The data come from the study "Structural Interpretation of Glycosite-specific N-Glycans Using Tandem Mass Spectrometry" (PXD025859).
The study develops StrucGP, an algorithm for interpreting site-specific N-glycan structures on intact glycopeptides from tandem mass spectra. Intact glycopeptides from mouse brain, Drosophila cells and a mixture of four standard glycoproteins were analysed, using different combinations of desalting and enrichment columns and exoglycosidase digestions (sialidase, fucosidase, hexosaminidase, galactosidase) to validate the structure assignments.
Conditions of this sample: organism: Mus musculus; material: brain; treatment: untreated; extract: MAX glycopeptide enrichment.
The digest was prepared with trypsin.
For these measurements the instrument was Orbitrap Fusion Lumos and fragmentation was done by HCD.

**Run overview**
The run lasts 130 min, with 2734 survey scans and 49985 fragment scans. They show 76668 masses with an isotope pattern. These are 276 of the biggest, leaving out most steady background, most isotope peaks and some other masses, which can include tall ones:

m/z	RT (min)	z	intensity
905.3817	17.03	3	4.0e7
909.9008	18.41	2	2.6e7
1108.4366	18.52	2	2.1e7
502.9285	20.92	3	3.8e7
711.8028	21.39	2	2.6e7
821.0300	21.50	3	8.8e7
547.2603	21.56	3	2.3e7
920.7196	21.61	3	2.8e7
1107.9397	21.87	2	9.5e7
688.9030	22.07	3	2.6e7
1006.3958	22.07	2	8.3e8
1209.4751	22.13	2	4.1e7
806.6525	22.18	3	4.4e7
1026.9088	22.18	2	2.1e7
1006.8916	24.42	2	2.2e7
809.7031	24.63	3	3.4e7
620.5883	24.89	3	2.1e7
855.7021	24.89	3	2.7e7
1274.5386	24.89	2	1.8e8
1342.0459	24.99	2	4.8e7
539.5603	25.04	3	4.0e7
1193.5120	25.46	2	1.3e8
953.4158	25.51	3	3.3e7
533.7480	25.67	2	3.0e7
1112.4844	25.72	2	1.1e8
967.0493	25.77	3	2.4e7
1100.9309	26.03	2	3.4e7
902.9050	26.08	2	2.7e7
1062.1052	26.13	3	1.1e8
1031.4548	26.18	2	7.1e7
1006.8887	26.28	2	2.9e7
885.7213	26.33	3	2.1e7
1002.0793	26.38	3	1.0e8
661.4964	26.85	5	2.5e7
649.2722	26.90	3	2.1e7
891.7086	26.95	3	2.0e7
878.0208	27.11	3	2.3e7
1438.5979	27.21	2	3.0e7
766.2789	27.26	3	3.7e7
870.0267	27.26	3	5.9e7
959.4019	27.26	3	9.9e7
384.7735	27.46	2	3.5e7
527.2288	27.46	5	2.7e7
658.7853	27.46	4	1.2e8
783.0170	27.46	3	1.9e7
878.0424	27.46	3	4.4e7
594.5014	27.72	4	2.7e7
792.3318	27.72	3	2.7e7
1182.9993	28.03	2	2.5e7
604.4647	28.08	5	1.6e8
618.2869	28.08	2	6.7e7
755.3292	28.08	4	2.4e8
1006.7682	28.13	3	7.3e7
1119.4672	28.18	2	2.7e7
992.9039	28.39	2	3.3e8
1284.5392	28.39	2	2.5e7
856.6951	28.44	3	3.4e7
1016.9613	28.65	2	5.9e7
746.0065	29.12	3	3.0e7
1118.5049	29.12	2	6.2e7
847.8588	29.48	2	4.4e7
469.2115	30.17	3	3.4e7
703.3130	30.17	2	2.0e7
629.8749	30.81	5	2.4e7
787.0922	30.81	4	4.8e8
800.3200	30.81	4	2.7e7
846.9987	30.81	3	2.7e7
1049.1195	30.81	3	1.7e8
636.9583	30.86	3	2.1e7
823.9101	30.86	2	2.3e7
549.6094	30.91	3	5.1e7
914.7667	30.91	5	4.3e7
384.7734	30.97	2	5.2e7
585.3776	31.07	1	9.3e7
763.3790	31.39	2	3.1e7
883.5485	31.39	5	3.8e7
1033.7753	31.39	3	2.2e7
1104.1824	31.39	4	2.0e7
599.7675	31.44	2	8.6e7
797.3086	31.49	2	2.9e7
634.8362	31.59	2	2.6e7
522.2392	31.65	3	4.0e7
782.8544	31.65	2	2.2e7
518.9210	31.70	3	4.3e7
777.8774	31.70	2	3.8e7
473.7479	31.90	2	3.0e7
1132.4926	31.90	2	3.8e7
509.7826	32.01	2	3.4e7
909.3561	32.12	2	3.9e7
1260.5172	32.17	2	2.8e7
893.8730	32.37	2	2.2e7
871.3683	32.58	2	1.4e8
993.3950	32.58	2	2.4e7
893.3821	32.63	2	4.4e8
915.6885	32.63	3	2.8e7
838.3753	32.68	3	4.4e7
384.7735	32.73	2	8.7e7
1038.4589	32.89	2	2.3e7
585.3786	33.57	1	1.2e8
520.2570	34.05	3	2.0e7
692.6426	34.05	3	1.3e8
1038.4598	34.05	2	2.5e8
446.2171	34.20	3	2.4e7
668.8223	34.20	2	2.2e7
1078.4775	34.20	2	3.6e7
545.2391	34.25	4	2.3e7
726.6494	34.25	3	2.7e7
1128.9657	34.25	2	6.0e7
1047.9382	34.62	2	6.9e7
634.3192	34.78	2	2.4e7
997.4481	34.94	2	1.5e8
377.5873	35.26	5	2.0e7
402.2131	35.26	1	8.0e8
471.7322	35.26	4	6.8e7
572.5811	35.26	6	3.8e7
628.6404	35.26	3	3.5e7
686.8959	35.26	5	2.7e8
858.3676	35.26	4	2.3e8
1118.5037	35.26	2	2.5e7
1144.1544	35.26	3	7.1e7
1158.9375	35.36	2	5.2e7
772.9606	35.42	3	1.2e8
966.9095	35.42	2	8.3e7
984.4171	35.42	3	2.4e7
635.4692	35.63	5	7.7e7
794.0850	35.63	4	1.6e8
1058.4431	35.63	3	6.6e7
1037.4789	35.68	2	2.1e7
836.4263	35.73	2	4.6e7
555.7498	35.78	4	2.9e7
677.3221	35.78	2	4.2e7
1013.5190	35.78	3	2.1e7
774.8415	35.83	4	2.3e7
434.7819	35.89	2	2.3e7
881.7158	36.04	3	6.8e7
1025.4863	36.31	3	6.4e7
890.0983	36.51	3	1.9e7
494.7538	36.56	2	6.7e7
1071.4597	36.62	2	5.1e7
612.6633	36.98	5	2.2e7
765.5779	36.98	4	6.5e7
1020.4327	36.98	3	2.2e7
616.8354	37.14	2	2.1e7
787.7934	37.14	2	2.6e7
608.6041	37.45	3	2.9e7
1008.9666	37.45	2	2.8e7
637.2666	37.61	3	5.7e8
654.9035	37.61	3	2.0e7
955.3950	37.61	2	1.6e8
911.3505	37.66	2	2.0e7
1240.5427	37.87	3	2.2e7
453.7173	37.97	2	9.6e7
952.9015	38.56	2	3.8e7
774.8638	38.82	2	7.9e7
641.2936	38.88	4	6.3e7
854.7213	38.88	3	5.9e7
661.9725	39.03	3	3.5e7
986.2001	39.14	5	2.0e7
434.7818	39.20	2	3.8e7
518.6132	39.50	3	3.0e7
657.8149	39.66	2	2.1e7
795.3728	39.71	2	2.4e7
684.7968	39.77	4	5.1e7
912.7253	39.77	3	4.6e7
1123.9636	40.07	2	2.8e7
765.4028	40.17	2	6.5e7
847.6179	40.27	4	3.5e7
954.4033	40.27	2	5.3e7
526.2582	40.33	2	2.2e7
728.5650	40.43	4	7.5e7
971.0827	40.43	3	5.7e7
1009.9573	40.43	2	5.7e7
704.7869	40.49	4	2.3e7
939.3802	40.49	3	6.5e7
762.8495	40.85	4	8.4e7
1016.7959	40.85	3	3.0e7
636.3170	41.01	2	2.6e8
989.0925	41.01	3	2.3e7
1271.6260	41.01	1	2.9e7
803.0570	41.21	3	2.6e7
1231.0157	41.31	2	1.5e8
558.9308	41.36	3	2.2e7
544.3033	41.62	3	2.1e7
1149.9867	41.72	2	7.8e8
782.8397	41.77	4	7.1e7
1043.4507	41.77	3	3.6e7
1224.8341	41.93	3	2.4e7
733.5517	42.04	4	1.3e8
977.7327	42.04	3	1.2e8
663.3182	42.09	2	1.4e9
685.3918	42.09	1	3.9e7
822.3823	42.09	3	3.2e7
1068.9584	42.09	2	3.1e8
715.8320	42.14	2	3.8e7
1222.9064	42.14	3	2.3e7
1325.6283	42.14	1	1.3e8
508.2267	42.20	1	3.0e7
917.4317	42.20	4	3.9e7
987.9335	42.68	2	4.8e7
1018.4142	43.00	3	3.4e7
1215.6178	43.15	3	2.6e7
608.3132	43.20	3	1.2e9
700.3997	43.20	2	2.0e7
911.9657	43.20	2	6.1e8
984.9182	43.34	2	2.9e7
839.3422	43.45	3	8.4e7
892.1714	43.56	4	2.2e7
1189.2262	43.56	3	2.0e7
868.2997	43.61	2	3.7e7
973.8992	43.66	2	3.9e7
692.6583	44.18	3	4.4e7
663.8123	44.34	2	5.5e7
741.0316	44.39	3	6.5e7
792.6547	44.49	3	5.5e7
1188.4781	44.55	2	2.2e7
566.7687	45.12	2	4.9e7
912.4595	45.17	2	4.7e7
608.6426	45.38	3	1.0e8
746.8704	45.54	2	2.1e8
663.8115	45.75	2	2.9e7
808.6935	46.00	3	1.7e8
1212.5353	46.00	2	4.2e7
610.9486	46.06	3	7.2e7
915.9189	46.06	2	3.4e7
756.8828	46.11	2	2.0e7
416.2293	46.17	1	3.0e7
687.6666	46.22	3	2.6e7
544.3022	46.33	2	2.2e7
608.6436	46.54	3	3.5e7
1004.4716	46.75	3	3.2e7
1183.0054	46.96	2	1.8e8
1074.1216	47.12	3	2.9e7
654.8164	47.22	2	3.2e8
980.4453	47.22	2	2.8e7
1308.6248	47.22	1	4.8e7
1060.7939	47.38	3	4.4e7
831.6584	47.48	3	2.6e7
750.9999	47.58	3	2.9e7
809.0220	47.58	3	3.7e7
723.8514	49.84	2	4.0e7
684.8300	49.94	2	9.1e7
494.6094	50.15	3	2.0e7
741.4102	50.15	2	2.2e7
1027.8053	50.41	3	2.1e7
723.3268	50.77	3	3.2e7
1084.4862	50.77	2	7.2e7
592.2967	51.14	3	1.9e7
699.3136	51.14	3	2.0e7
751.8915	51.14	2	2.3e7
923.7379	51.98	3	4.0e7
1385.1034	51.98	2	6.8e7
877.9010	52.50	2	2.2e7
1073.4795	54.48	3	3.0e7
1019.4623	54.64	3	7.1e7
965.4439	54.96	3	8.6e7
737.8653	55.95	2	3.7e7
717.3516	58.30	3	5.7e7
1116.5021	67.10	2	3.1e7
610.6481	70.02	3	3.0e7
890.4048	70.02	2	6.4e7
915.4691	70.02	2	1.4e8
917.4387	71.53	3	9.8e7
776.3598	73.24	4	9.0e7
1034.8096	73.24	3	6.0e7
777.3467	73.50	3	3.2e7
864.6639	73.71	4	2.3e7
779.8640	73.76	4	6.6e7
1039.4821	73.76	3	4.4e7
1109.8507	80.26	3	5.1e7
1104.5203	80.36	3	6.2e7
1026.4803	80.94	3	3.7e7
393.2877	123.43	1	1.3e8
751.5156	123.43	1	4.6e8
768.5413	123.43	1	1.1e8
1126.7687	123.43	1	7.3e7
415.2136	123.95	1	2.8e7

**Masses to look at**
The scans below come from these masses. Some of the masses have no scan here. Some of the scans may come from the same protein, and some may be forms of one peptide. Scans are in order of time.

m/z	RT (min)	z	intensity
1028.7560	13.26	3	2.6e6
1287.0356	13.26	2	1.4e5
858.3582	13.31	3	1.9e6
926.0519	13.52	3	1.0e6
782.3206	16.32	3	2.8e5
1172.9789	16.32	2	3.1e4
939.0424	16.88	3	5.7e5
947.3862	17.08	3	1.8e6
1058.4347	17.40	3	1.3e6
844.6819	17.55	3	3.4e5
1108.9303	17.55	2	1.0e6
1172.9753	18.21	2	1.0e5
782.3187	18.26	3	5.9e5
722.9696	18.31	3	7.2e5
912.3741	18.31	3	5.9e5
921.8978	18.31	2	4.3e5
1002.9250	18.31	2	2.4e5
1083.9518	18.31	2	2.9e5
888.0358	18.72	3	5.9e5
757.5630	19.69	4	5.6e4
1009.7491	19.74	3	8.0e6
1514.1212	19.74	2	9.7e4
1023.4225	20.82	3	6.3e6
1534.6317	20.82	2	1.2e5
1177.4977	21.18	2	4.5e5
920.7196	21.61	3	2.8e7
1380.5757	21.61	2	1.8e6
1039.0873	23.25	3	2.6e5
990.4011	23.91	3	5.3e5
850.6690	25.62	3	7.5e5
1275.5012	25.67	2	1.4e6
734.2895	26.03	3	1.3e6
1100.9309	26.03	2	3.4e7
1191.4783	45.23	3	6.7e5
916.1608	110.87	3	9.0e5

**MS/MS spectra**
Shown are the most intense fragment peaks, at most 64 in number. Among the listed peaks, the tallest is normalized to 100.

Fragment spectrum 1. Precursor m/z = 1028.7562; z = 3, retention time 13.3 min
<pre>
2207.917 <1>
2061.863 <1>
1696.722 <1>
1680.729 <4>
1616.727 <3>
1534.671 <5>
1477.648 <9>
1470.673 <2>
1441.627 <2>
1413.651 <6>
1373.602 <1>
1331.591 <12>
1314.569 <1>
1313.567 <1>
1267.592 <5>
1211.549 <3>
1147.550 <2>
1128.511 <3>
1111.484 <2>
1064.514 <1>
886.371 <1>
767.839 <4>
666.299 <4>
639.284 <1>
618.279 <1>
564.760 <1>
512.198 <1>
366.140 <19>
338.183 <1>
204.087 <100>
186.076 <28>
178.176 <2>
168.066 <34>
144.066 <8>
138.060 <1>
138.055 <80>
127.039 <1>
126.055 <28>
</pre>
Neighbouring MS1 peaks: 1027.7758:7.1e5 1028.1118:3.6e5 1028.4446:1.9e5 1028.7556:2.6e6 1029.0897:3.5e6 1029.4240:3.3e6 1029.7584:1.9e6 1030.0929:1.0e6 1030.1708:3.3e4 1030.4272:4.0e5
Peak annotations:
204.087: HexNAc oxonium
138.055: HexNAc fragment oxonium
168.066: HexNAc-2H2O oxonium
186.076: HexNAc-H2O oxonium
366.140: HexHexNAc oxonium
1331.591: Y1
1477.648: Y1+Fuc
144.066: HexNAc fragment oxonium
1534.671: Y2
666.299: Y1++
1680.729: Y2+Fuc
767.839: Y2++
1128.511: Y0
1696.722: Y3
338.183: y2
886.371: y7
564.760: Y0++
512.198: HexHexNAcFuc oxonium
Shortlist:
  KNASNM[Oxidation]EYR plus an N-glycan near 1956 Da; its composition is open | 90%

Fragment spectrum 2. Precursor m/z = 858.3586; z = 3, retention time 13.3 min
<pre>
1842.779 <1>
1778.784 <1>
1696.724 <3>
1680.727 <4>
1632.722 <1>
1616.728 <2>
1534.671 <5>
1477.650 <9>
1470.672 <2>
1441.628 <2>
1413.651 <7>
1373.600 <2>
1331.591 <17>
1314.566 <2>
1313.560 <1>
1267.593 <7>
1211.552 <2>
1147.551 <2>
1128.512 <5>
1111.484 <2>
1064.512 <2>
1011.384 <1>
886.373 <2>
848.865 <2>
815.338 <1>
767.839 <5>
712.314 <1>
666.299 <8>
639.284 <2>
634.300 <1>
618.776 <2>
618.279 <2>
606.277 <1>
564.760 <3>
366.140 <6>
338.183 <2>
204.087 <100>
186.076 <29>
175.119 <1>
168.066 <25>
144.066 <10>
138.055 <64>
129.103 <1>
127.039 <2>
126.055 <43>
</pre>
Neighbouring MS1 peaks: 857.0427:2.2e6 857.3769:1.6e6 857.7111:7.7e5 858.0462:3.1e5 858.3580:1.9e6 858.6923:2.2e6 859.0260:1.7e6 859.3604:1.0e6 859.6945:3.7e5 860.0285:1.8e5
Peak annotations:
204.087: HexNAc oxonium
138.055: HexNAc fragment oxonium
186.076: HexNAc-H2O oxonium
168.066: HexNAc-2H2O oxonium
1331.591: Y1
144.066: HexNAc fragment oxonium
1477.650: Y1+Fuc
666.299: Y1++
366.140: HexHexNAc oxonium
1128.512: Y0
1534.671: Y2
767.839: Y2++
1680.727: Y2+Fuc
564.760: Y0++
1696.724: Y3
886.373: y7
338.183: y2
848.865: Y3++
815.338: y6
175.119: y1
Shortlist:
  KN[Glycan:HexNAc4Hex3Fuc1]ASNM[Oxidation]EYR | 90%

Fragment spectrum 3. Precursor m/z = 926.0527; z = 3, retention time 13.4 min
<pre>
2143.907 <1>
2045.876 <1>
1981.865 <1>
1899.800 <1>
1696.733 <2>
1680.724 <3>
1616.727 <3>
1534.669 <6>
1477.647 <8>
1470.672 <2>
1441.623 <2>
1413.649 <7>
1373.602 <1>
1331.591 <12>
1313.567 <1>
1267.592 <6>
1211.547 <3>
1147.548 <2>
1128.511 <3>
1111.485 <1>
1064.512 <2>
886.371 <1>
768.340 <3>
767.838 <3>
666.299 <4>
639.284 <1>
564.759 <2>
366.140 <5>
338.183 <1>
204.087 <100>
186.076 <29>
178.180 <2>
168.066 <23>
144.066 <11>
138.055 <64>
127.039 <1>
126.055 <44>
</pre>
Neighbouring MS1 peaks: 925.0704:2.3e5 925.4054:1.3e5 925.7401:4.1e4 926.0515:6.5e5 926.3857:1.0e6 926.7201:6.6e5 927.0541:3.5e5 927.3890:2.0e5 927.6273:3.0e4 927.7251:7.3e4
Peak annotations:
204.087: HexNAc oxonium
138.055: HexNAc fragment oxonium
186.076: HexNAc-H2O oxonium
168.066: HexNAc-2H2O oxonium
1331.591: Y1
144.066: HexNAc fragment oxonium
1477.647: Y1+Fuc
1534.669: Y2
366.140: HexHexNAc oxonium
666.299: Y1++
1128.511: Y0
1680.724: Y2+Fuc
768.340: Y2++ 13C
767.838: Y2++
1696.733: Y3
564.759: Y0++
338.183: y2
886.371: y7
Shortlist:
  KNASNM[Oxidation]EYR with an N-glycan of about 1648 Da, composition not settled | 90%

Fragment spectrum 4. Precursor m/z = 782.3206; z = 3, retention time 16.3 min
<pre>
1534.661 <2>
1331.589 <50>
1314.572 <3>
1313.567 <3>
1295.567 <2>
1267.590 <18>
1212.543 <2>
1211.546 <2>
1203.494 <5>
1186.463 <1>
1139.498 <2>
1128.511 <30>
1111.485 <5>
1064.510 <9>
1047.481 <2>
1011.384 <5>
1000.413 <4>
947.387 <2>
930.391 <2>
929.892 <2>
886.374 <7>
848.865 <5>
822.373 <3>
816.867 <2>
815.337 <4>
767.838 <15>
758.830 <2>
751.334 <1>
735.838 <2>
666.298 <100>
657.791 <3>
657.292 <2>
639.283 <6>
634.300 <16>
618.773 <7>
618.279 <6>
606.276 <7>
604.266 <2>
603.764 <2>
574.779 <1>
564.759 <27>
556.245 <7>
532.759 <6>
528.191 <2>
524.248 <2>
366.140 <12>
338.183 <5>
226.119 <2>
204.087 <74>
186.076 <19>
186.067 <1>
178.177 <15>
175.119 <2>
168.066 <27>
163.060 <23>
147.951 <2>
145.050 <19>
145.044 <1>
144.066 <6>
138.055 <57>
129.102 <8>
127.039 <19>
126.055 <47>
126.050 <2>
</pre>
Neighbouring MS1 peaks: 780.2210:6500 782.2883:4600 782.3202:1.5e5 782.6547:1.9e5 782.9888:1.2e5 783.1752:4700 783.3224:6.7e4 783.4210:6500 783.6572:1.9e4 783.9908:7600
Peak annotations:
666.298: Y1++
204.087: HexNAc oxonium
138.055: HexNAc fragment oxonium
1331.589: Y1
1128.511: Y0
564.759: Y0++
168.066: HexNAc-2H2O oxonium
186.076: HexNAc-H2O oxonium
767.838: Y2++
366.140: HexHexNAc oxonium
886.374: y7
144.066: HexNAc fragment oxonium
848.865: Y3++
338.183: y2
815.337: y6
1000.413: y8
822.373: y7-CH4SO
930.391: Y4++ 13C
175.119: y1
1534.661: Y2
929.892: Y4++
528.191: Hex2HexNAc oxonium
226.119: b2-NH3
751.334: y6-CH4SO
Shortlist:
  KN[Glycan:HexNAc2Hex5]ASNM[Oxidation]EYR | 90%

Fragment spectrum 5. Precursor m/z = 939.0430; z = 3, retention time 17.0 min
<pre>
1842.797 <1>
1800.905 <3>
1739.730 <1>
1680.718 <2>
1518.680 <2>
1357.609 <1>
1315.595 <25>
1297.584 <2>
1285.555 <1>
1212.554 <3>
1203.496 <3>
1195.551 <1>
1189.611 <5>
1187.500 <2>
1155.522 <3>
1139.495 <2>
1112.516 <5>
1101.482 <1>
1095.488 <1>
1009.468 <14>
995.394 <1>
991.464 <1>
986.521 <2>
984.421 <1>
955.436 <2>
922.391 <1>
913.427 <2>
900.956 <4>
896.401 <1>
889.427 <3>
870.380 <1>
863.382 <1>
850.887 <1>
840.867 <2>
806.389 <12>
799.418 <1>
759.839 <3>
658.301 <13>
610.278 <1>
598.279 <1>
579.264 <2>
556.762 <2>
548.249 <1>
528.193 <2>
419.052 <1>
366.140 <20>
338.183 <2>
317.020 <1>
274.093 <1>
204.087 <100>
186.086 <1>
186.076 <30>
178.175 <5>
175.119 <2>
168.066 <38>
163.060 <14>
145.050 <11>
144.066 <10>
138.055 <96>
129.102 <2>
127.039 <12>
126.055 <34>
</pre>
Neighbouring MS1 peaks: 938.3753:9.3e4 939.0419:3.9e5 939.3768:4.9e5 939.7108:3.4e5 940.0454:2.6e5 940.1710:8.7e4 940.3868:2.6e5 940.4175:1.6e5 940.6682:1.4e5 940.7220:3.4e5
Peak annotations:
204.087: HexNAc oxonium
138.055: HexNAc fragment oxonium
168.066: HexNAc-2H2O oxonium
186.076: HexNAc-H2O oxonium
1315.595: Y1
366.140: HexHexNAc oxonium
658.301: Y1++
144.066: HexNAc fragment oxonium
1112.516: Y0
759.839: Y2++
1518.680: Y2
556.762: Y0++
1680.718: Y3
840.867: Y3++
528.193: Hex2HexNAc oxonium
338.183: y2
175.119: y1
870.380: y7
1842.797: Y4
984.421: y8
186.086: NA internal
Shortlist:
  KN[Glycan:HexNAc2Hex8]ASNMEYR | 90%

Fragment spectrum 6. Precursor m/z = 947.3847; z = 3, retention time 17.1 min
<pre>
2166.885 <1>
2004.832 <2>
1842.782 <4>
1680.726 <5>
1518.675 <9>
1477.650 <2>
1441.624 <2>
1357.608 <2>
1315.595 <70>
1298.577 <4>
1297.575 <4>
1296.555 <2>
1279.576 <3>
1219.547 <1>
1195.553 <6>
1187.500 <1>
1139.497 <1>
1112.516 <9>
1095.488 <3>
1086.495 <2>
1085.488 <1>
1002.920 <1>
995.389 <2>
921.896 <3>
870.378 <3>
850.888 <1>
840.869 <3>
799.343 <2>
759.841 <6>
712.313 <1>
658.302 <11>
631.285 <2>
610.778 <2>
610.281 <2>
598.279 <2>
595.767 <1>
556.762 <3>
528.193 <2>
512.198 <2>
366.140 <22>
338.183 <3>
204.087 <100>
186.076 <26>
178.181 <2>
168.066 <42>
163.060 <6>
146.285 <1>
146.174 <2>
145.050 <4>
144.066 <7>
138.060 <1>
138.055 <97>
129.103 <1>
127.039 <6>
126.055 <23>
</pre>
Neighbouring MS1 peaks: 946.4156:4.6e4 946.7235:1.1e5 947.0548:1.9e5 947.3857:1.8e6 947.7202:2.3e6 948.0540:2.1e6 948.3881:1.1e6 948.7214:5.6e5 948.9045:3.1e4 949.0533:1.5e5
Peak annotations:
204.087: HexNAc oxonium
138.055: HexNAc fragment oxonium
1315.595: Y1
168.066: HexNAc-2H2O oxonium
186.076: HexNAc-H2O oxonium
366.140: HexHexNAc oxonium
658.302: Y1++
1112.516: Y0
1518.675: Y2
144.066: HexNAc fragment oxonium
759.841: Y2++
1680.726: Y3
1842.782: Y4
338.183: y2
556.762: Y0++
870.378: y7
840.869: Y3++
921.896: Y4++
528.193: Hex2HexNAc oxonium
512.198: HexHexNAcFuc oxonium
799.343: y6
2004.832: Y5
712.313: y5
1002.920: Y5++
Shortlist:
  KN[Glycan:HexNAc3Hex6Fuc1]ASNMEYR | 90%

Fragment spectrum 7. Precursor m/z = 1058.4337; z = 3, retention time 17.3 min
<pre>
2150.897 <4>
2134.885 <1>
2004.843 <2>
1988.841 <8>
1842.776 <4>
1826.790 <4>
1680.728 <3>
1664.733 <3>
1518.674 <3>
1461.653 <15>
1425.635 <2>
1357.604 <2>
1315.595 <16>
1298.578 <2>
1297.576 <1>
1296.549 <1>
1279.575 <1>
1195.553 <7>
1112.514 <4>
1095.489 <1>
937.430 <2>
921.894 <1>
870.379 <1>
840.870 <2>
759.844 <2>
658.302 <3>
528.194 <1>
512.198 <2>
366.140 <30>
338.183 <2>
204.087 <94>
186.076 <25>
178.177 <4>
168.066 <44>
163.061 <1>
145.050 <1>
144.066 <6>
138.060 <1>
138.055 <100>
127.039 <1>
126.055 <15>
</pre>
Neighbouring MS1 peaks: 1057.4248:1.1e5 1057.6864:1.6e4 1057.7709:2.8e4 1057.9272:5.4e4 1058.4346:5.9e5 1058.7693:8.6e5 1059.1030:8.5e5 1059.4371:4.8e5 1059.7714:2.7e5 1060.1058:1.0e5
Peak annotations:
138.055: HexNAc fragment oxonium
204.087: HexNAc oxonium
168.066: HexNAc-2H2O oxonium
366.140: HexHexNAc oxonium
186.076: HexNAc-H2O oxonium
1315.595: Y1
1461.653: Y1+Fuc
144.066: HexNAc fragment oxonium
1842.776: Y4
1112.514: Y0
658.302: Y1++
1518.674: Y2
1664.733: Y2+Fuc
1680.728: Y3
2004.843: Y5
512.198: HexHexNAcFuc oxonium
759.844: Y2++
338.183: y2
840.870: Y3++
528.194: Hex2HexNAc oxonium
870.379: y7
921.894: Y4++
Shortlist:
  KNASNMEYR plus an N-glycan near 2061 Da; its composition is open | 90%

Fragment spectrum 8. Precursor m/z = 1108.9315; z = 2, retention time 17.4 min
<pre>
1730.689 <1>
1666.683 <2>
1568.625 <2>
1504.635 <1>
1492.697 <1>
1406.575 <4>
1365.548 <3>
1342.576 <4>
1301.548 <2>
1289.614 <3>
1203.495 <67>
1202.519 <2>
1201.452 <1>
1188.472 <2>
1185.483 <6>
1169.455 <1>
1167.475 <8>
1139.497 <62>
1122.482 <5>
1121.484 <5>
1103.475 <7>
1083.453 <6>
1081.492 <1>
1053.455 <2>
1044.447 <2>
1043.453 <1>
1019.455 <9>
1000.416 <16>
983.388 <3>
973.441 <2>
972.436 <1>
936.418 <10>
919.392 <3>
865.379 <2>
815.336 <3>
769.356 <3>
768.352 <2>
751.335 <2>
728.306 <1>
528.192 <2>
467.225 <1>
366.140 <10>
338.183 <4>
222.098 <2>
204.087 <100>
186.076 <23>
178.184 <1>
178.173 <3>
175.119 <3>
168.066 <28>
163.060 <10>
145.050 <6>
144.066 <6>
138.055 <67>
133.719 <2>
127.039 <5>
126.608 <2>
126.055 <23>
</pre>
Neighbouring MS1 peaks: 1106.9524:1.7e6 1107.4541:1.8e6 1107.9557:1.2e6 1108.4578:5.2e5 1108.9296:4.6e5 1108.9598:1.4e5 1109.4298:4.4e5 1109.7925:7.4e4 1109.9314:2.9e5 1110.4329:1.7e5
Peak annotations:
204.087: HexNAc oxonium
138.055: HexNAc fragment oxonium
1203.495: Y1
168.066: HexNAc-2H2O oxonium
186.076: HexNAc-H2O oxonium
1000.416: Y0
366.140: HexHexNAc oxonium
144.066: HexNAc fragment oxonium
1406.575: Y2
338.183: y2
815.336: y6
175.119: y1
528.192: Hex2HexNAc oxonium
751.335: y6-CH4SO
1568.625: Y3
1730.689: Y4
728.306: y5
467.225: y3
Shortlist:
  NASNM[Oxidation]EYR carrying about 1216 Da of N-glycan of unsettled composition | 90%

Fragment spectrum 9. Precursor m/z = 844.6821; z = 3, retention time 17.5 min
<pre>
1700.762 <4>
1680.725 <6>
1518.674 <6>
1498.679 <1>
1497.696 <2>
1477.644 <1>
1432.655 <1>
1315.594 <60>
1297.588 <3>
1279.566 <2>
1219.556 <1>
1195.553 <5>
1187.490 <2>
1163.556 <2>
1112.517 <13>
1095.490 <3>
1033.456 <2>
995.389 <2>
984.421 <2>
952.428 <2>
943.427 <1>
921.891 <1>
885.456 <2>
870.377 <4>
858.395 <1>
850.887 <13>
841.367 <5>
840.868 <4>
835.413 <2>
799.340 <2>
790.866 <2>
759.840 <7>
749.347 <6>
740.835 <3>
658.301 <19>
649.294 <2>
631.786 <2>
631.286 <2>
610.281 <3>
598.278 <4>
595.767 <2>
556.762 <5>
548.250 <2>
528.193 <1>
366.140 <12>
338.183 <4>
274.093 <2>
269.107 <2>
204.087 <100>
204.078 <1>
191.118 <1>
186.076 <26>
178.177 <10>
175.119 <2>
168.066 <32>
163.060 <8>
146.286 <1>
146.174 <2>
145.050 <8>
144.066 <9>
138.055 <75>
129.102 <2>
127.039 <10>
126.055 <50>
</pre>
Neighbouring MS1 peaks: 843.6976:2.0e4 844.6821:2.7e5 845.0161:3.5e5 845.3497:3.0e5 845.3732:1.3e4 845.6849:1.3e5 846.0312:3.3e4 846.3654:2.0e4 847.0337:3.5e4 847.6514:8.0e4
Peak annotations:
204.087: HexNAc oxonium
138.055: HexNAc fragment oxonium
1315.594: Y1
168.066: HexNAc-2H2O oxonium
186.076: HexNAc-H2O oxonium
658.301: Y1++
1112.517: Y0
366.140: HexHexNAc oxonium
144.066: HexNAc fragment oxonium
759.840: Y2++
1518.674: Y2
1680.725: Y3
556.762: Y0++
841.367: Y3++ 13C
870.377: y7
338.183: y2
840.868: Y3++
799.340: y6
175.119: y1
984.421: y8
921.891: Y4++
528.193: Hex2HexNAc oxonium
Shortlist:
  KN[Glycan:HexNAc3Hex5]ASNMEYR | 90%

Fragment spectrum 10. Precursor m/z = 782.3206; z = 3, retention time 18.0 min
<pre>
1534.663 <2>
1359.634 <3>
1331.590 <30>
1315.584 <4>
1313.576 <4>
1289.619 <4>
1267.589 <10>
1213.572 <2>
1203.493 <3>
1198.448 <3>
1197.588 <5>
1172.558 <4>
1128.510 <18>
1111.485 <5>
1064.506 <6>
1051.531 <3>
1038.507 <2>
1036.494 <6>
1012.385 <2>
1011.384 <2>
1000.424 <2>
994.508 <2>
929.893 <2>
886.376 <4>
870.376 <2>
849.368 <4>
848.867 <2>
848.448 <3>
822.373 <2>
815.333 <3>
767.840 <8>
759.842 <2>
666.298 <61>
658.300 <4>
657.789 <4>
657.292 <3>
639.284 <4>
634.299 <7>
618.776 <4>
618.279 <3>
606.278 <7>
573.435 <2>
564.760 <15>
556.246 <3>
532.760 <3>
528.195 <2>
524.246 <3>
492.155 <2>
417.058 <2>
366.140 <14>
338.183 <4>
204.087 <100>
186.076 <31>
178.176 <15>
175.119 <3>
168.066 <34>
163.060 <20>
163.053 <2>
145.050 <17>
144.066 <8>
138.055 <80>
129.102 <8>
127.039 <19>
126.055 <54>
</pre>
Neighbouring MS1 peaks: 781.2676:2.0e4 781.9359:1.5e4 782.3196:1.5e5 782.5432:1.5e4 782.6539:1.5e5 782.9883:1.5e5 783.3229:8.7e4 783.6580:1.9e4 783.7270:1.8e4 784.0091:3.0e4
Peak annotations:
204.087: HexNAc oxonium
138.055: HexNAc fragment oxonium
666.298: Y1++
168.066: HexNAc-2H2O oxonium
186.076: HexNAc-H2O oxonium
1331.590: Y1
1128.510: Y0
564.760: Y0++
366.140: HexHexNAc oxonium
767.840: Y2++
144.066: HexNAc fragment oxonium
849.368: Y3++ 13C
886.376: y7
338.183: y2
175.119: y1
815.333: y6
848.867: Y3++
1000.424: y8
1534.663: Y2
822.373: y7-CH4SO
528.195: Hex2HexNAc oxonium
929.893: Y4++
Shortlist:
  KN[Glycan:HexNAc2Hex5]ASNM[Oxidation]EYR | 90%

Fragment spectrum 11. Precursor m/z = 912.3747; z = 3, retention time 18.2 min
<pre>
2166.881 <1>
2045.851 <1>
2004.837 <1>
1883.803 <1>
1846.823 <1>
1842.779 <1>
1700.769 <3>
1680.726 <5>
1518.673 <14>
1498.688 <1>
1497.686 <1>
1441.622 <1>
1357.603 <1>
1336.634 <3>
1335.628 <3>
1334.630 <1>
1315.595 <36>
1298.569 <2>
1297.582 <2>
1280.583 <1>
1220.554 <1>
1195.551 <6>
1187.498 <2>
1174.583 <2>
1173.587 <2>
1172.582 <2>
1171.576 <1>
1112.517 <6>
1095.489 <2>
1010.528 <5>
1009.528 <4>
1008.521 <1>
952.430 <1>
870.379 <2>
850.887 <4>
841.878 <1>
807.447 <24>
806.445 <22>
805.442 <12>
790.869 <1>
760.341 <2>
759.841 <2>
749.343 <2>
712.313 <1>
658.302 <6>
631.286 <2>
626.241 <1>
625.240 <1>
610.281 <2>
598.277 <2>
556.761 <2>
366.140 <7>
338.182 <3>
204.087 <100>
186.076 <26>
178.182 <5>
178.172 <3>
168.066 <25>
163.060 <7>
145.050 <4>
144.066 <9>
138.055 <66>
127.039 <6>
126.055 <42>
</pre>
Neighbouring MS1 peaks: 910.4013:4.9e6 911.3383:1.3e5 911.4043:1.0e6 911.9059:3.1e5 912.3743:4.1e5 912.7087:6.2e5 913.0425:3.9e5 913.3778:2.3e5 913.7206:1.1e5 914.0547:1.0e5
Peak annotations:
204.087: HexNAc oxonium
138.055: HexNAc fragment oxonium
1315.595: Y1
186.076: HexNAc-H2O oxonium
168.066: HexNAc-2H2O oxonium
1518.673: Y2
144.066: HexNAc fragment oxonium
366.140: HexHexNAc oxonium
1112.517: Y0
658.302: Y1++
1680.726: Y3
338.182: y2
760.341: Y2++ 13C
759.841: Y2++
870.379: y7
556.761: Y0++
598.277: y4
2004.837: Y5
1842.779: Y4
712.313: y5
Shortlist:
  KN[Glycan:HexNAc4Hex5]ASNMEYR | 90%

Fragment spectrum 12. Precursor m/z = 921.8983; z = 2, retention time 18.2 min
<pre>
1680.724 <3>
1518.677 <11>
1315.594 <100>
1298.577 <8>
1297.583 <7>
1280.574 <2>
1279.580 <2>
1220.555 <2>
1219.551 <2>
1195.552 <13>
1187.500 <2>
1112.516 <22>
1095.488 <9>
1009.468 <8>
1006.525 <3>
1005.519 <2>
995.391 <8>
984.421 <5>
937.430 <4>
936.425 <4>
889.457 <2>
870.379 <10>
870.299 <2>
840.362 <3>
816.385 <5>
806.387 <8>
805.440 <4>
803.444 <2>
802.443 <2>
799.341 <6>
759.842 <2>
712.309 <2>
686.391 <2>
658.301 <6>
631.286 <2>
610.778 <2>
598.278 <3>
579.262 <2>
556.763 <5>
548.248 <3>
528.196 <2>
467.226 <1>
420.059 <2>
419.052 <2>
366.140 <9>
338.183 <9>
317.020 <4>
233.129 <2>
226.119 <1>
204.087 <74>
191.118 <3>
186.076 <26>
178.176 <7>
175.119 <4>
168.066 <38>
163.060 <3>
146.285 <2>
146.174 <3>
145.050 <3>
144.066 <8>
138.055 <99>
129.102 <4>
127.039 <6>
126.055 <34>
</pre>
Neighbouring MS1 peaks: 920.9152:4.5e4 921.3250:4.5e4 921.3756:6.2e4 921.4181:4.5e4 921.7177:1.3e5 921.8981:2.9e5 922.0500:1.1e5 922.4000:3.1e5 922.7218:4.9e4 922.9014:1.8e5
Peak annotations:
1315.594: Y1
138.055: HexNAc fragment oxonium
204.087: HexNAc oxonium
168.066: HexNAc-2H2O oxonium
186.076: HexNAc-H2O oxonium
1112.516: Y0
1518.677: Y2
870.379: y7
338.183: y2
366.140: HexHexNAc oxonium
144.066: HexNAc fragment oxonium
799.341: y6
658.301: Y1++
984.421: y8
556.763: Y0++
175.119: y1
1680.724: Y3
712.309: y5
759.842: Y2++
528.196: Hex2HexNAc oxonium
226.119: b2-NH3
467.226: y3
Shortlist:
  KN[Glycan:HexNAc2Hex2]ASNMEYR | 90%

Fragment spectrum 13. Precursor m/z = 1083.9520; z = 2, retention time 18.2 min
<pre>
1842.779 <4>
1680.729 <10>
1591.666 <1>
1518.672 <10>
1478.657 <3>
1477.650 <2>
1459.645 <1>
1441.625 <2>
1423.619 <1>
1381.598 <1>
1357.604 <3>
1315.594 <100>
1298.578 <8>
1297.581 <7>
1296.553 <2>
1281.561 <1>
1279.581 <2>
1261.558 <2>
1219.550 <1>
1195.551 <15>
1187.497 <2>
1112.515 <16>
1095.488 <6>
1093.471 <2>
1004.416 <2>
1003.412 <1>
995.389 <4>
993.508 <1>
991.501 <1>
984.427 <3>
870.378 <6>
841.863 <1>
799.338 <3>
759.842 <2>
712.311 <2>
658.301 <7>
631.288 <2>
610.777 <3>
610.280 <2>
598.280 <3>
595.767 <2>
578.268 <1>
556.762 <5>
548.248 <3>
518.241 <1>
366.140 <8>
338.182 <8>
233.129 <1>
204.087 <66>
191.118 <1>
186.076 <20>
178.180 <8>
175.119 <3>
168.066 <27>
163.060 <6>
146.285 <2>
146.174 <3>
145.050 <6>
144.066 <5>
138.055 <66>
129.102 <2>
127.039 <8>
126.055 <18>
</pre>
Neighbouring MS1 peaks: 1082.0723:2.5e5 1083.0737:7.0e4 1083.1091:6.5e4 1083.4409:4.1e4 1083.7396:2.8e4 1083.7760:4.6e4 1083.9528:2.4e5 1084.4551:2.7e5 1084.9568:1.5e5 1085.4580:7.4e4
Peak annotations:
1315.594: Y1
204.087: HexNAc oxonium
138.055: HexNAc fragment oxonium
168.066: HexNAc-2H2O oxonium
186.076: HexNAc-H2O oxonium
1112.515: Y0
1518.672: Y2
1680.729: Y3
366.140: HexHexNAc oxonium
338.182: y2
658.301: Y1++
870.378: y7
144.066: HexNAc fragment oxonium
556.762: Y0++
1842.779: Y4
984.427: y8
799.338: y6
175.119: y1
712.311: y5
759.842: Y2++
Shortlist:
  KN[Glycan:HexNAc2Hex4]ASNMEYR | 90%

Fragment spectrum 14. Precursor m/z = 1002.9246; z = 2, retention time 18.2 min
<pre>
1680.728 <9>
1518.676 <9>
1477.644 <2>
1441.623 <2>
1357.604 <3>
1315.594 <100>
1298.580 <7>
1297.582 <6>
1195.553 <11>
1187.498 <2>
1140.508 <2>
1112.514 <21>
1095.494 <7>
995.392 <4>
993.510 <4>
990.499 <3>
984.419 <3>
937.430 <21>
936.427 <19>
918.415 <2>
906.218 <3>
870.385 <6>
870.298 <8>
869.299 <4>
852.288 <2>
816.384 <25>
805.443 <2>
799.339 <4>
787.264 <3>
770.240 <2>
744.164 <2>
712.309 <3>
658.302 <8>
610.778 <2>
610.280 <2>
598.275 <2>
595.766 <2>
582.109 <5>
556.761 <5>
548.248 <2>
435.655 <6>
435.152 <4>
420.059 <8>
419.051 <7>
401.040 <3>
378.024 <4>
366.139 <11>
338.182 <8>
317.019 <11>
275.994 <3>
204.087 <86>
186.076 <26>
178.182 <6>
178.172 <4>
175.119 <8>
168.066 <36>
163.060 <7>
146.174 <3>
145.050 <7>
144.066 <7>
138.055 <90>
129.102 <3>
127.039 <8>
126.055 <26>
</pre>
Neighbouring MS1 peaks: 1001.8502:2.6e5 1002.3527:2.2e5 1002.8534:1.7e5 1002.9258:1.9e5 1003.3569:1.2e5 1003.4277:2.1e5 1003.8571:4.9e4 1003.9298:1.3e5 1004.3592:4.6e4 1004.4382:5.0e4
Peak annotations:
1315.594: Y1
138.055: HexNAc fragment oxonium
204.087: HexNAc oxonium
168.066: HexNAc-2H2O oxonium
186.076: HexNAc-H2O oxonium
1112.514: Y0
366.139: HexHexNAc oxonium
1680.728: Y3
1518.676: Y2
175.119: y1
658.302: Y1++
338.182: y2
144.066: HexNAc fragment oxonium
870.385: y7
556.761: Y0++
799.339: y6
984.419: y8
712.309: y5
Shortlist:
  KN[Glycan:HexNAc2Hex3]ASNMEYR | 90%

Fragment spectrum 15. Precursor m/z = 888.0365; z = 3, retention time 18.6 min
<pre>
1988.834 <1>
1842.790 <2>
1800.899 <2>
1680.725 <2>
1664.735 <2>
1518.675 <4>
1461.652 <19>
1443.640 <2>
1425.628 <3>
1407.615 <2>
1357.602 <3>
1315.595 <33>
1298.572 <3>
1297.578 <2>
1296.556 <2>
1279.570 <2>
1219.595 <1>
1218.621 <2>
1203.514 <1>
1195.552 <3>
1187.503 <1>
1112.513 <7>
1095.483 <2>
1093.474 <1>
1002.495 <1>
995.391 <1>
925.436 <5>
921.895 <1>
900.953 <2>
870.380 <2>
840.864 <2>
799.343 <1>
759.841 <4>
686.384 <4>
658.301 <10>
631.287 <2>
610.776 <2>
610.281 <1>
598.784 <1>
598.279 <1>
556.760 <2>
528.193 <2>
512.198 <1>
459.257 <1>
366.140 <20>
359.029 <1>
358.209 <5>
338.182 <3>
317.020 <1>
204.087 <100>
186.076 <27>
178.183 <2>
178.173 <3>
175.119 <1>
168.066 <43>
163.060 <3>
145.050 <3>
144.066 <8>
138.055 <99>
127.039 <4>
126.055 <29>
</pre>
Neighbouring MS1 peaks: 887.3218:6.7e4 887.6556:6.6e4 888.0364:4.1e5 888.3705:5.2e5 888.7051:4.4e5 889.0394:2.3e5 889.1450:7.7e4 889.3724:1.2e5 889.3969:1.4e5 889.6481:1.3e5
Peak annotations:
204.087: HexNAc oxonium
138.055: HexNAc fragment oxonium
168.066: HexNAc-2H2O oxonium
1315.595: Y1
186.076: HexNAc-H2O oxonium
366.140: HexHexNAc oxonium
1461.652: Y1+Fuc
658.301: Y1++
144.066: HexNAc fragment oxonium
1112.513: Y0
759.841: Y2++
1518.675: Y2
338.182: y2
870.380: y7
556.760: Y0++
528.193: Hex2HexNAc oxonium
1842.790: Y4
840.864: Y3++
1664.735: Y2+Fuc
1680.725: Y3
175.119: y1
799.343: y6
921.895: Y4++
512.198: HexHexNAcFuc oxonium
Shortlist:
  KNASNMEYR with an N-glycan of about 1550 Da, composition not settled | 90%

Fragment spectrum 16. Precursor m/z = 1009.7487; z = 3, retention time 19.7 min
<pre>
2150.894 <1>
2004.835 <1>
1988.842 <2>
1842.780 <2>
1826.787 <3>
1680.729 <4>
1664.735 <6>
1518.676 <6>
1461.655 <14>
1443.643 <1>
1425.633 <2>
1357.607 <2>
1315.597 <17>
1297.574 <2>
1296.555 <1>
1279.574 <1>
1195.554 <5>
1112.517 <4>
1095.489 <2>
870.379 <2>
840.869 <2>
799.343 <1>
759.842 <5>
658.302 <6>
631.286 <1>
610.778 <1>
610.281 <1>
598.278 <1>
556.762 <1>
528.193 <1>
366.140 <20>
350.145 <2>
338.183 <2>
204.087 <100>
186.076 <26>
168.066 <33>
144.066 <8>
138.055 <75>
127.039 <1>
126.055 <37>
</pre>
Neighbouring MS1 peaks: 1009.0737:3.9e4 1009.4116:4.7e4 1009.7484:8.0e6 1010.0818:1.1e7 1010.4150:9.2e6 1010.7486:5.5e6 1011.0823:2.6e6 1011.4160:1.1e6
Peak annotations:
204.087: HexNAc oxonium
138.055: HexNAc fragment oxonium
168.066: HexNAc-2H2O oxonium
186.076: HexNAc-H2O oxonium
366.140: HexHexNAc oxonium
1315.597: Y1
1461.655: Y1+Fuc
144.066: HexNAc fragment oxonium
1518.676: Y2
1664.735: Y2+Fuc
658.302: Y1++
759.842: Y2++
1112.517: Y0
1680.729: Y3
338.183: y2
840.869: Y3++
870.379: y7
1842.780: Y4
556.762: Y0++
528.193: Hex2HexNAc oxonium
2004.835: Y5
799.343: y6
Shortlist:
  KNASNMEYR with an N-glycan of about 1915 Da, composition not settled | 90%

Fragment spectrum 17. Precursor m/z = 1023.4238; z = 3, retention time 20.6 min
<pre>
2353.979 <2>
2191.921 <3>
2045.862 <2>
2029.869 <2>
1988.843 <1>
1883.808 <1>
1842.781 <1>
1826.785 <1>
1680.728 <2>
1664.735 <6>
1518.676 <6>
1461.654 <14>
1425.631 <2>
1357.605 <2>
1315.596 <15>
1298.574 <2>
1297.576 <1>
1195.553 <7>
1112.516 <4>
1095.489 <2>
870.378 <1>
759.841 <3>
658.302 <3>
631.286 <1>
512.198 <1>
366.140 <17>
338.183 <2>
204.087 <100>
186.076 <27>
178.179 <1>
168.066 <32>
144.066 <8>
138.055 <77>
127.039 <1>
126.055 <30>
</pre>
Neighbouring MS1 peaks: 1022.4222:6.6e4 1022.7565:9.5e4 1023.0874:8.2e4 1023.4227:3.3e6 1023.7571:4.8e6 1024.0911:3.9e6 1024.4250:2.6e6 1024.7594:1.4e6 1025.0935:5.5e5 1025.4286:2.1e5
Peak annotations:
204.087: HexNAc oxonium
138.055: HexNAc fragment oxonium
168.066: HexNAc-2H2O oxonium
186.076: HexNAc-H2O oxonium
366.140: HexHexNAc oxonium
1315.596: Y1
1461.654: Y1+Fuc
144.066: HexNAc fragment oxonium
1664.735: Y2+Fuc
1518.676: Y2
1112.516: Y0
658.302: Y1++
759.841: Y2++
1680.728: Y3
338.183: y2
870.378: y7
1842.781: Y4
512.198: HexHexNAcFuc oxonium
Shortlist:
  KNASNMEYR carrying about 1956 Da of N-glycan of unsettled composition | 90%

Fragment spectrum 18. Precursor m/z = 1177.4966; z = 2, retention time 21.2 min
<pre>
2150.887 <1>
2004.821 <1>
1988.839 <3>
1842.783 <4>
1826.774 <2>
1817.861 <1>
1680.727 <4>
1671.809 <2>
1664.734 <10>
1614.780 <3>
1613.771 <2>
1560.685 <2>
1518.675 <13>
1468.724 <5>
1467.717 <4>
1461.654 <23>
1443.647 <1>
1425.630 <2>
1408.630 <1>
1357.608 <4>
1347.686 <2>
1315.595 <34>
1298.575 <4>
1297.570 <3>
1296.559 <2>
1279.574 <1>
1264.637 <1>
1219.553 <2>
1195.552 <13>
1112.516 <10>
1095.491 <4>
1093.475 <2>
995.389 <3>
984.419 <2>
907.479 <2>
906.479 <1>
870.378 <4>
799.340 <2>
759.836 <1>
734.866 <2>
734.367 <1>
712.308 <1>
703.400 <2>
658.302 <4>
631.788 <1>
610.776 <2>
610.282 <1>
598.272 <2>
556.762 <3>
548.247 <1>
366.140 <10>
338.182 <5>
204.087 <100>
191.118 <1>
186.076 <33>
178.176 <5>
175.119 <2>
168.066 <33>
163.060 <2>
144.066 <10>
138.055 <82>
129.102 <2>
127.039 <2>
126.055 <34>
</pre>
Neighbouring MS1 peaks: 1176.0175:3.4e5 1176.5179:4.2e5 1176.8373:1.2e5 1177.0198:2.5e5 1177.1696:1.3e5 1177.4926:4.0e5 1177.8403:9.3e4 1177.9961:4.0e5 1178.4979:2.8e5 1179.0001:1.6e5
Peak annotations:
204.087: HexNAc oxonium
138.055: HexNAc fragment oxonium
1315.595: Y1
168.066: HexNAc-2H2O oxonium
186.076: HexNAc-H2O oxonium
1461.654: Y1+Fuc
1518.675: Y2
366.140: HexHexNAc oxonium
1664.734: Y2+Fuc
144.066: HexNAc fragment oxonium
1112.516: Y0
338.182: y2
658.302: Y1++
1680.727: Y3
870.378: y7
1842.783: Y4
556.762: Y0++
175.119: y1
799.340: y6
598.272: y4
984.419: y8
759.836: Y2++
712.308: y5
2004.821: Y5
Shortlist:
  KN[Glycan:HexNAc3Hex3Fuc1]ASNMEYR | 90%

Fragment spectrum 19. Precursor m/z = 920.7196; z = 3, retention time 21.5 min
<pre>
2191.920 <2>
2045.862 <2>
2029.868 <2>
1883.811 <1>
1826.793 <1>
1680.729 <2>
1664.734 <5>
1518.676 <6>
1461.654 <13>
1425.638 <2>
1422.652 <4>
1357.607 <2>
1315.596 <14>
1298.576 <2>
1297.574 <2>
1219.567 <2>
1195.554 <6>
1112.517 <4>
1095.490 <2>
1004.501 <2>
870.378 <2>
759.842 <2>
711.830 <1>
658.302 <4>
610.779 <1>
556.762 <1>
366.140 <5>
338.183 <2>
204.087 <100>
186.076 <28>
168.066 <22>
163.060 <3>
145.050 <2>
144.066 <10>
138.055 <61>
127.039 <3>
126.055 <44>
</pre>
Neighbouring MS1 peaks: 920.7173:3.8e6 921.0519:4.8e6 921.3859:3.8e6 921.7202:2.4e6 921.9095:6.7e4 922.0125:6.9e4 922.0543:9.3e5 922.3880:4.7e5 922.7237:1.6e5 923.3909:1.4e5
Peak annotations:
204.087: HexNAc oxonium
138.055: HexNAc fragment oxonium
186.076: HexNAc-H2O oxonium
168.066: HexNAc-2H2O oxonium
1315.596: Y1
1461.654: Y1+Fuc
144.066: HexNAc fragment oxonium
1518.676: Y2
1664.734: Y2+Fuc
366.140: HexHexNAc oxonium
658.302: Y1++
1112.517: Y0
1680.729: Y3
338.183: y2
759.842: Y2++
870.378: y7
556.762: Y0++
Shortlist:
  KN[Glycan:HexNAc5Hex3Fuc1]ASNMEYR | 90%

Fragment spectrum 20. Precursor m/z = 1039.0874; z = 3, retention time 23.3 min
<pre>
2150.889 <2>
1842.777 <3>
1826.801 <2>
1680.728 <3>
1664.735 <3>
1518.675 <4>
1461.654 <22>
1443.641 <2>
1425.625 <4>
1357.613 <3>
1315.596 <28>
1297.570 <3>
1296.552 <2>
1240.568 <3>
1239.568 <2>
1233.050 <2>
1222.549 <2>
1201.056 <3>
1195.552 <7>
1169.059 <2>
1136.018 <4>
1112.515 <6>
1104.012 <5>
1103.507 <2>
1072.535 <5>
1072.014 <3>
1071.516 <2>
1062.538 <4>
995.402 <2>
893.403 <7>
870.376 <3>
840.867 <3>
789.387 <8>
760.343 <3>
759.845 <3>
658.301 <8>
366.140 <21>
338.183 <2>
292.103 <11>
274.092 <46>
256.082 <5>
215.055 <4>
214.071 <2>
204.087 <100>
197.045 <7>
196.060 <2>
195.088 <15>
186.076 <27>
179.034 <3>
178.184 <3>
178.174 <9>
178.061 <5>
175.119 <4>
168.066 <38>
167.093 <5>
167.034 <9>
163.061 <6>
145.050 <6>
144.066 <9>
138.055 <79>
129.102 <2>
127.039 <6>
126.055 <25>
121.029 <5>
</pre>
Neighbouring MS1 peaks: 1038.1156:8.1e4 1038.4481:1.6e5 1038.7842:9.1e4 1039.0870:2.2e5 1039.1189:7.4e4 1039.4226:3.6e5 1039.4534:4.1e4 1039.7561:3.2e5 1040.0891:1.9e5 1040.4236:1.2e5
Peak annotations:
204.087: HexNAc oxonium
138.055: HexNAc fragment oxonium
274.092: NeuAc-H2O oxonium
168.066: HexNAc-2H2O oxonium
1315.596: Y1
186.076: HexNAc-H2O oxonium
1461.654: Y1+Fuc
366.140: HexHexNAc oxonium
292.103: NeuAc oxonium
144.066: HexNAc fragment oxonium
658.301: Y1++
1112.515: Y0
175.119: y1
1518.675: Y2
840.867: Y3++
870.376: y7
760.343: Y2++ 13C
759.845: Y2++
1680.728: Y3
1664.735: Y2+Fuc
1842.777: Y4
338.183: y2
Shortlist:
  KNASNMEYR, glycosylated (about 2003 Da of glycan, composition uncertain) | 90%

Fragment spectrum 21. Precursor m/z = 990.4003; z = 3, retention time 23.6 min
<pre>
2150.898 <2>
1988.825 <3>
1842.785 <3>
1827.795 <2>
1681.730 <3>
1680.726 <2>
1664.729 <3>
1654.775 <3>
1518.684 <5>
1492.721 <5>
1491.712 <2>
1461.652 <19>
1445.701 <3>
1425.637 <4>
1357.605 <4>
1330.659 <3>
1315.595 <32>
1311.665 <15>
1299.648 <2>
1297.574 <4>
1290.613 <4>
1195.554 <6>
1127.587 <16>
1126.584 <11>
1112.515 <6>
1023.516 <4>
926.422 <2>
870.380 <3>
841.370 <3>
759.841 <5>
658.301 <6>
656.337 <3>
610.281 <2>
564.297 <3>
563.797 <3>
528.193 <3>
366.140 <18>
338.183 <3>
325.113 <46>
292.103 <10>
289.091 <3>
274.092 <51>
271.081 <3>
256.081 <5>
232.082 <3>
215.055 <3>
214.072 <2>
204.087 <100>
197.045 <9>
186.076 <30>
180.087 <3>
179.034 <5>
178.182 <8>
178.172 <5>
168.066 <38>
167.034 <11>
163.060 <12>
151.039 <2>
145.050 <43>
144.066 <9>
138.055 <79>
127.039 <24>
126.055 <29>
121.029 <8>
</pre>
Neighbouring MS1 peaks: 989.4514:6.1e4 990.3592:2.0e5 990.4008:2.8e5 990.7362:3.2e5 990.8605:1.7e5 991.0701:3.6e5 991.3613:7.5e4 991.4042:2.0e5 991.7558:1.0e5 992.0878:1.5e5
Peak annotations:
204.087: HexNAc oxonium
138.055: HexNAc fragment oxonium
274.092: NeuAc-H2O oxonium
168.066: HexNAc-2H2O oxonium
1315.595: Y1
186.076: HexNAc-H2O oxonium
1461.652: Y1+Fuc
366.140: HexHexNAc oxonium
292.103: NeuAc oxonium
144.066: HexNAc fragment oxonium
1112.515: Y0
658.301: Y1++
1518.684: Y2
759.841: Y2++
1664.729: Y2+Fuc
1681.730: Y3 13C
528.193: Hex2HexNAc oxonium
870.380: y7
1842.785: Y4
338.183: y2
1680.726: Y3
Shortlist:
  KN[Glycan:HexNAc3Hex5Fuc1NeuAc1]ASNMEYR | 90%

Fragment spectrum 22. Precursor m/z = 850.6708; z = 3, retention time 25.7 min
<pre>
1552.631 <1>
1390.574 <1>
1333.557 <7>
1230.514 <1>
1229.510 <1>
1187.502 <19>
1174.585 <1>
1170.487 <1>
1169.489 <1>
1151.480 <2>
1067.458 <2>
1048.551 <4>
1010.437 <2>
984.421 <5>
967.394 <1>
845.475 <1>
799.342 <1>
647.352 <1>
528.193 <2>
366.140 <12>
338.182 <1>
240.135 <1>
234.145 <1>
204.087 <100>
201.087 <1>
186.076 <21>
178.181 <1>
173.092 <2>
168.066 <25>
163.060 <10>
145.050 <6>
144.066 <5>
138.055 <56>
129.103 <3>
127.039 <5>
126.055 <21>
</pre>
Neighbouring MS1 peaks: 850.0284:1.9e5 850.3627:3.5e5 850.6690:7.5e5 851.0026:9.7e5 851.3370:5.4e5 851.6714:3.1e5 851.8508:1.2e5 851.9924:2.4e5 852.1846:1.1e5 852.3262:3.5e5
Peak annotations:
204.087: HexNAc oxonium
138.055: HexNAc fragment oxonium
168.066: HexNAc-2H2O oxonium
186.076: HexNAc-H2O oxonium
1187.502: Y1
366.140: HexHexNAc oxonium
1333.557: Y1+Fuc
984.421: Y0
144.066: HexNAc fragment oxonium
528.193: Hex2HexNAc oxonium
799.342: y6
1390.574: Y2
338.182: y2
1552.631: Y3
Shortlist:
  N[Glycan:HexNAc3Hex5Fuc1]ASNMEYR | 90%

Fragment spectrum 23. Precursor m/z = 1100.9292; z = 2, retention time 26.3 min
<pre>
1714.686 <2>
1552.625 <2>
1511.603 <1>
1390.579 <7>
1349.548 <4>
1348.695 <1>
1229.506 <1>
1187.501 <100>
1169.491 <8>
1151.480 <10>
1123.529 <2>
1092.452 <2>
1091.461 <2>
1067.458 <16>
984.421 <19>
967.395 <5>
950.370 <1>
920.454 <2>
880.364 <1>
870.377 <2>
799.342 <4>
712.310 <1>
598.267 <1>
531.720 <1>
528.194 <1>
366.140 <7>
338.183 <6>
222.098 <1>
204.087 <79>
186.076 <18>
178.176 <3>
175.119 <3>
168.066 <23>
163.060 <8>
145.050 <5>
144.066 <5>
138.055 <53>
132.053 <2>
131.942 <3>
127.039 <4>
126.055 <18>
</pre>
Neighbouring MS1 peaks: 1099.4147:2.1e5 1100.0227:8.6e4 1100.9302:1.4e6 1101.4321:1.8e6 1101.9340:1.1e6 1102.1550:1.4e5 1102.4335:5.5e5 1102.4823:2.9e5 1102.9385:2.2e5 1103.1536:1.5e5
Peak annotations:
1187.501: Y1
204.087: HexNAc oxonium
138.055: HexNAc fragment oxonium
168.066: HexNAc-2H2O oxonium
984.421: Y0
186.076: HexNAc-H2O oxonium
1390.579: Y2
366.140: HexHexNAc oxonium
338.183: y2
144.066: HexNAc fragment oxonium
799.342: y6
175.119: y1
1714.686: Y4
1552.625: Y3
870.377: y7
712.310: y5
598.267: y4
528.194: Hex2HexNAc oxonium
Shortlist:
  N[Glycan:HexNAc2Hex5]ASNMEYR | 90%

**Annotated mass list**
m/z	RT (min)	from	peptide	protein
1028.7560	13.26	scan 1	KNASNM[Oxidation]EYR with an N-glycan of about 1956 Da, composition not settled	Nptn
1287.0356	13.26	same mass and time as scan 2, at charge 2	KN[Glycan:HexNAc4Hex3Fuc1]ASNM[Oxidation]EYR	Nptn
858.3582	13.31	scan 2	KN[Glycan:HexNAc4Hex3Fuc1]ASNM[Oxidation]EYR	Nptn
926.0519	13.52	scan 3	KNASNM[Oxidation]EYR, glycosylated (about 1648 Da of glycan, composition uncertain)	Nptn
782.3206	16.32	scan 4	KN[Glycan:HexNAc2Hex5]ASNM[Oxidation]EYR	Nptn
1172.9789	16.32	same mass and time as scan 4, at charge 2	KN[Glycan:HexNAc2Hex5]ASNM[Oxidation]EYR	Nptn
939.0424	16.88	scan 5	KN[Glycan:HexNAc2Hex8]ASNMEYR	Nptn
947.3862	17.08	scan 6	KN[Glycan:HexNAc3Hex6Fuc1]ASNMEYR	Nptn
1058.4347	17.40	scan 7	KNASNMEYR carrying about 2061 Da of N-glycan of unsettled composition	Nptn
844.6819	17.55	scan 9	KN[Glycan:HexNAc3Hex5]ASNMEYR	Nptn
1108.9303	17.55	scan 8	NASNM[Oxidation]EYR carrying about 1216 Da of N-glycan of unsettled composition	Nptn
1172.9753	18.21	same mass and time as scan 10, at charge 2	KN[Glycan:HexNAc2Hex5]ASNM[Oxidation]EYR	Nptn
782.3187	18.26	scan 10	KN[Glycan:HexNAc2Hex5]ASNM[Oxidation]EYR	Nptn
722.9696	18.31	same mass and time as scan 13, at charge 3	KN[Glycan:HexNAc2Hex4]ASNMEYR	Nptn
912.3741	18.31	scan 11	KN[Glycan:HexNAc4Hex5]ASNMEYR	Nptn
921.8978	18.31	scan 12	KN[Glycan:HexNAc2Hex2]ASNMEYR	Nptn
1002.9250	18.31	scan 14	KN[Glycan:HexNAc2Hex3]ASNMEYR	Nptn
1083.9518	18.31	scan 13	KN[Glycan:HexNAc2Hex4]ASNMEYR	Nptn
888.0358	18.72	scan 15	KNASNMEYR with an N-glycan of about 1550 Da, composition not settled	Nptn
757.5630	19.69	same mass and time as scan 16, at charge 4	KNASNMEYR with an N-glycan of about 1915 Da, composition not settled	Nptn
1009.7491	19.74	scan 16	KNASNMEYR plus an N-glycan near 1915 Da; its composition is open	Nptn
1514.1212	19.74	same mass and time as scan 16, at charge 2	KNASNMEYR carrying about 1915 Da of N-glycan of unsettled composition	Nptn
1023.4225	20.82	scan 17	KNASNMEYR, glycosylated (about 1956 Da of glycan, composition uncertain)	Nptn
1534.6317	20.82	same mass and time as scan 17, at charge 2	KNASNMEYR, glycosylated (about 1956 Da of glycan, composition uncertain)	Nptn
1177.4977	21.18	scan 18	KN[Glycan:HexNAc3Hex3Fuc1]ASNMEYR	Nptn
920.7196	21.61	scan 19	KN[Glycan:HexNAc5Hex3Fuc1]ASNMEYR	Nptn
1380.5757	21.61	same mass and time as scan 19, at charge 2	KN[Glycan:HexNAc5Hex3Fuc1]ASNMEYR	Nptn
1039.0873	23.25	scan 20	KNASNMEYR with an N-glycan of about 2003 Da, composition not settled	Nptn
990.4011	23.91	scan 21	KN[Glycan:HexNAc3Hex5Fuc1NeuAc1]ASNMEYR	Nptn
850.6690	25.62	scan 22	N[Glycan:HexNAc3Hex5Fuc1]ASNMEYR	Nptn
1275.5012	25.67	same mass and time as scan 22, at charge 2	N[Glycan:HexNAc3Hex5Fuc1]ASNMEYR	Nptn
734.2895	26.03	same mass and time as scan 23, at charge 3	N[Glycan:HexNAc2Hex5]ASNMEYR	Nptn
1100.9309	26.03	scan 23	N[Glycan:HexNAc2Hex5]ASNMEYR	Nptn
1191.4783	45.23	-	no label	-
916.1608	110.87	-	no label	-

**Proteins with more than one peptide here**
- Scans 1, 2, 3, 4, 5, 6, 7, 8, 9, 10, 11, 12, 13, 14, 15, 16, 17, 18, 19, 20, 21, 22 and 23: 2 peptides of Neuroplastin (Nptn, P97300). These scans cover residues 195-203 of its 397 residues.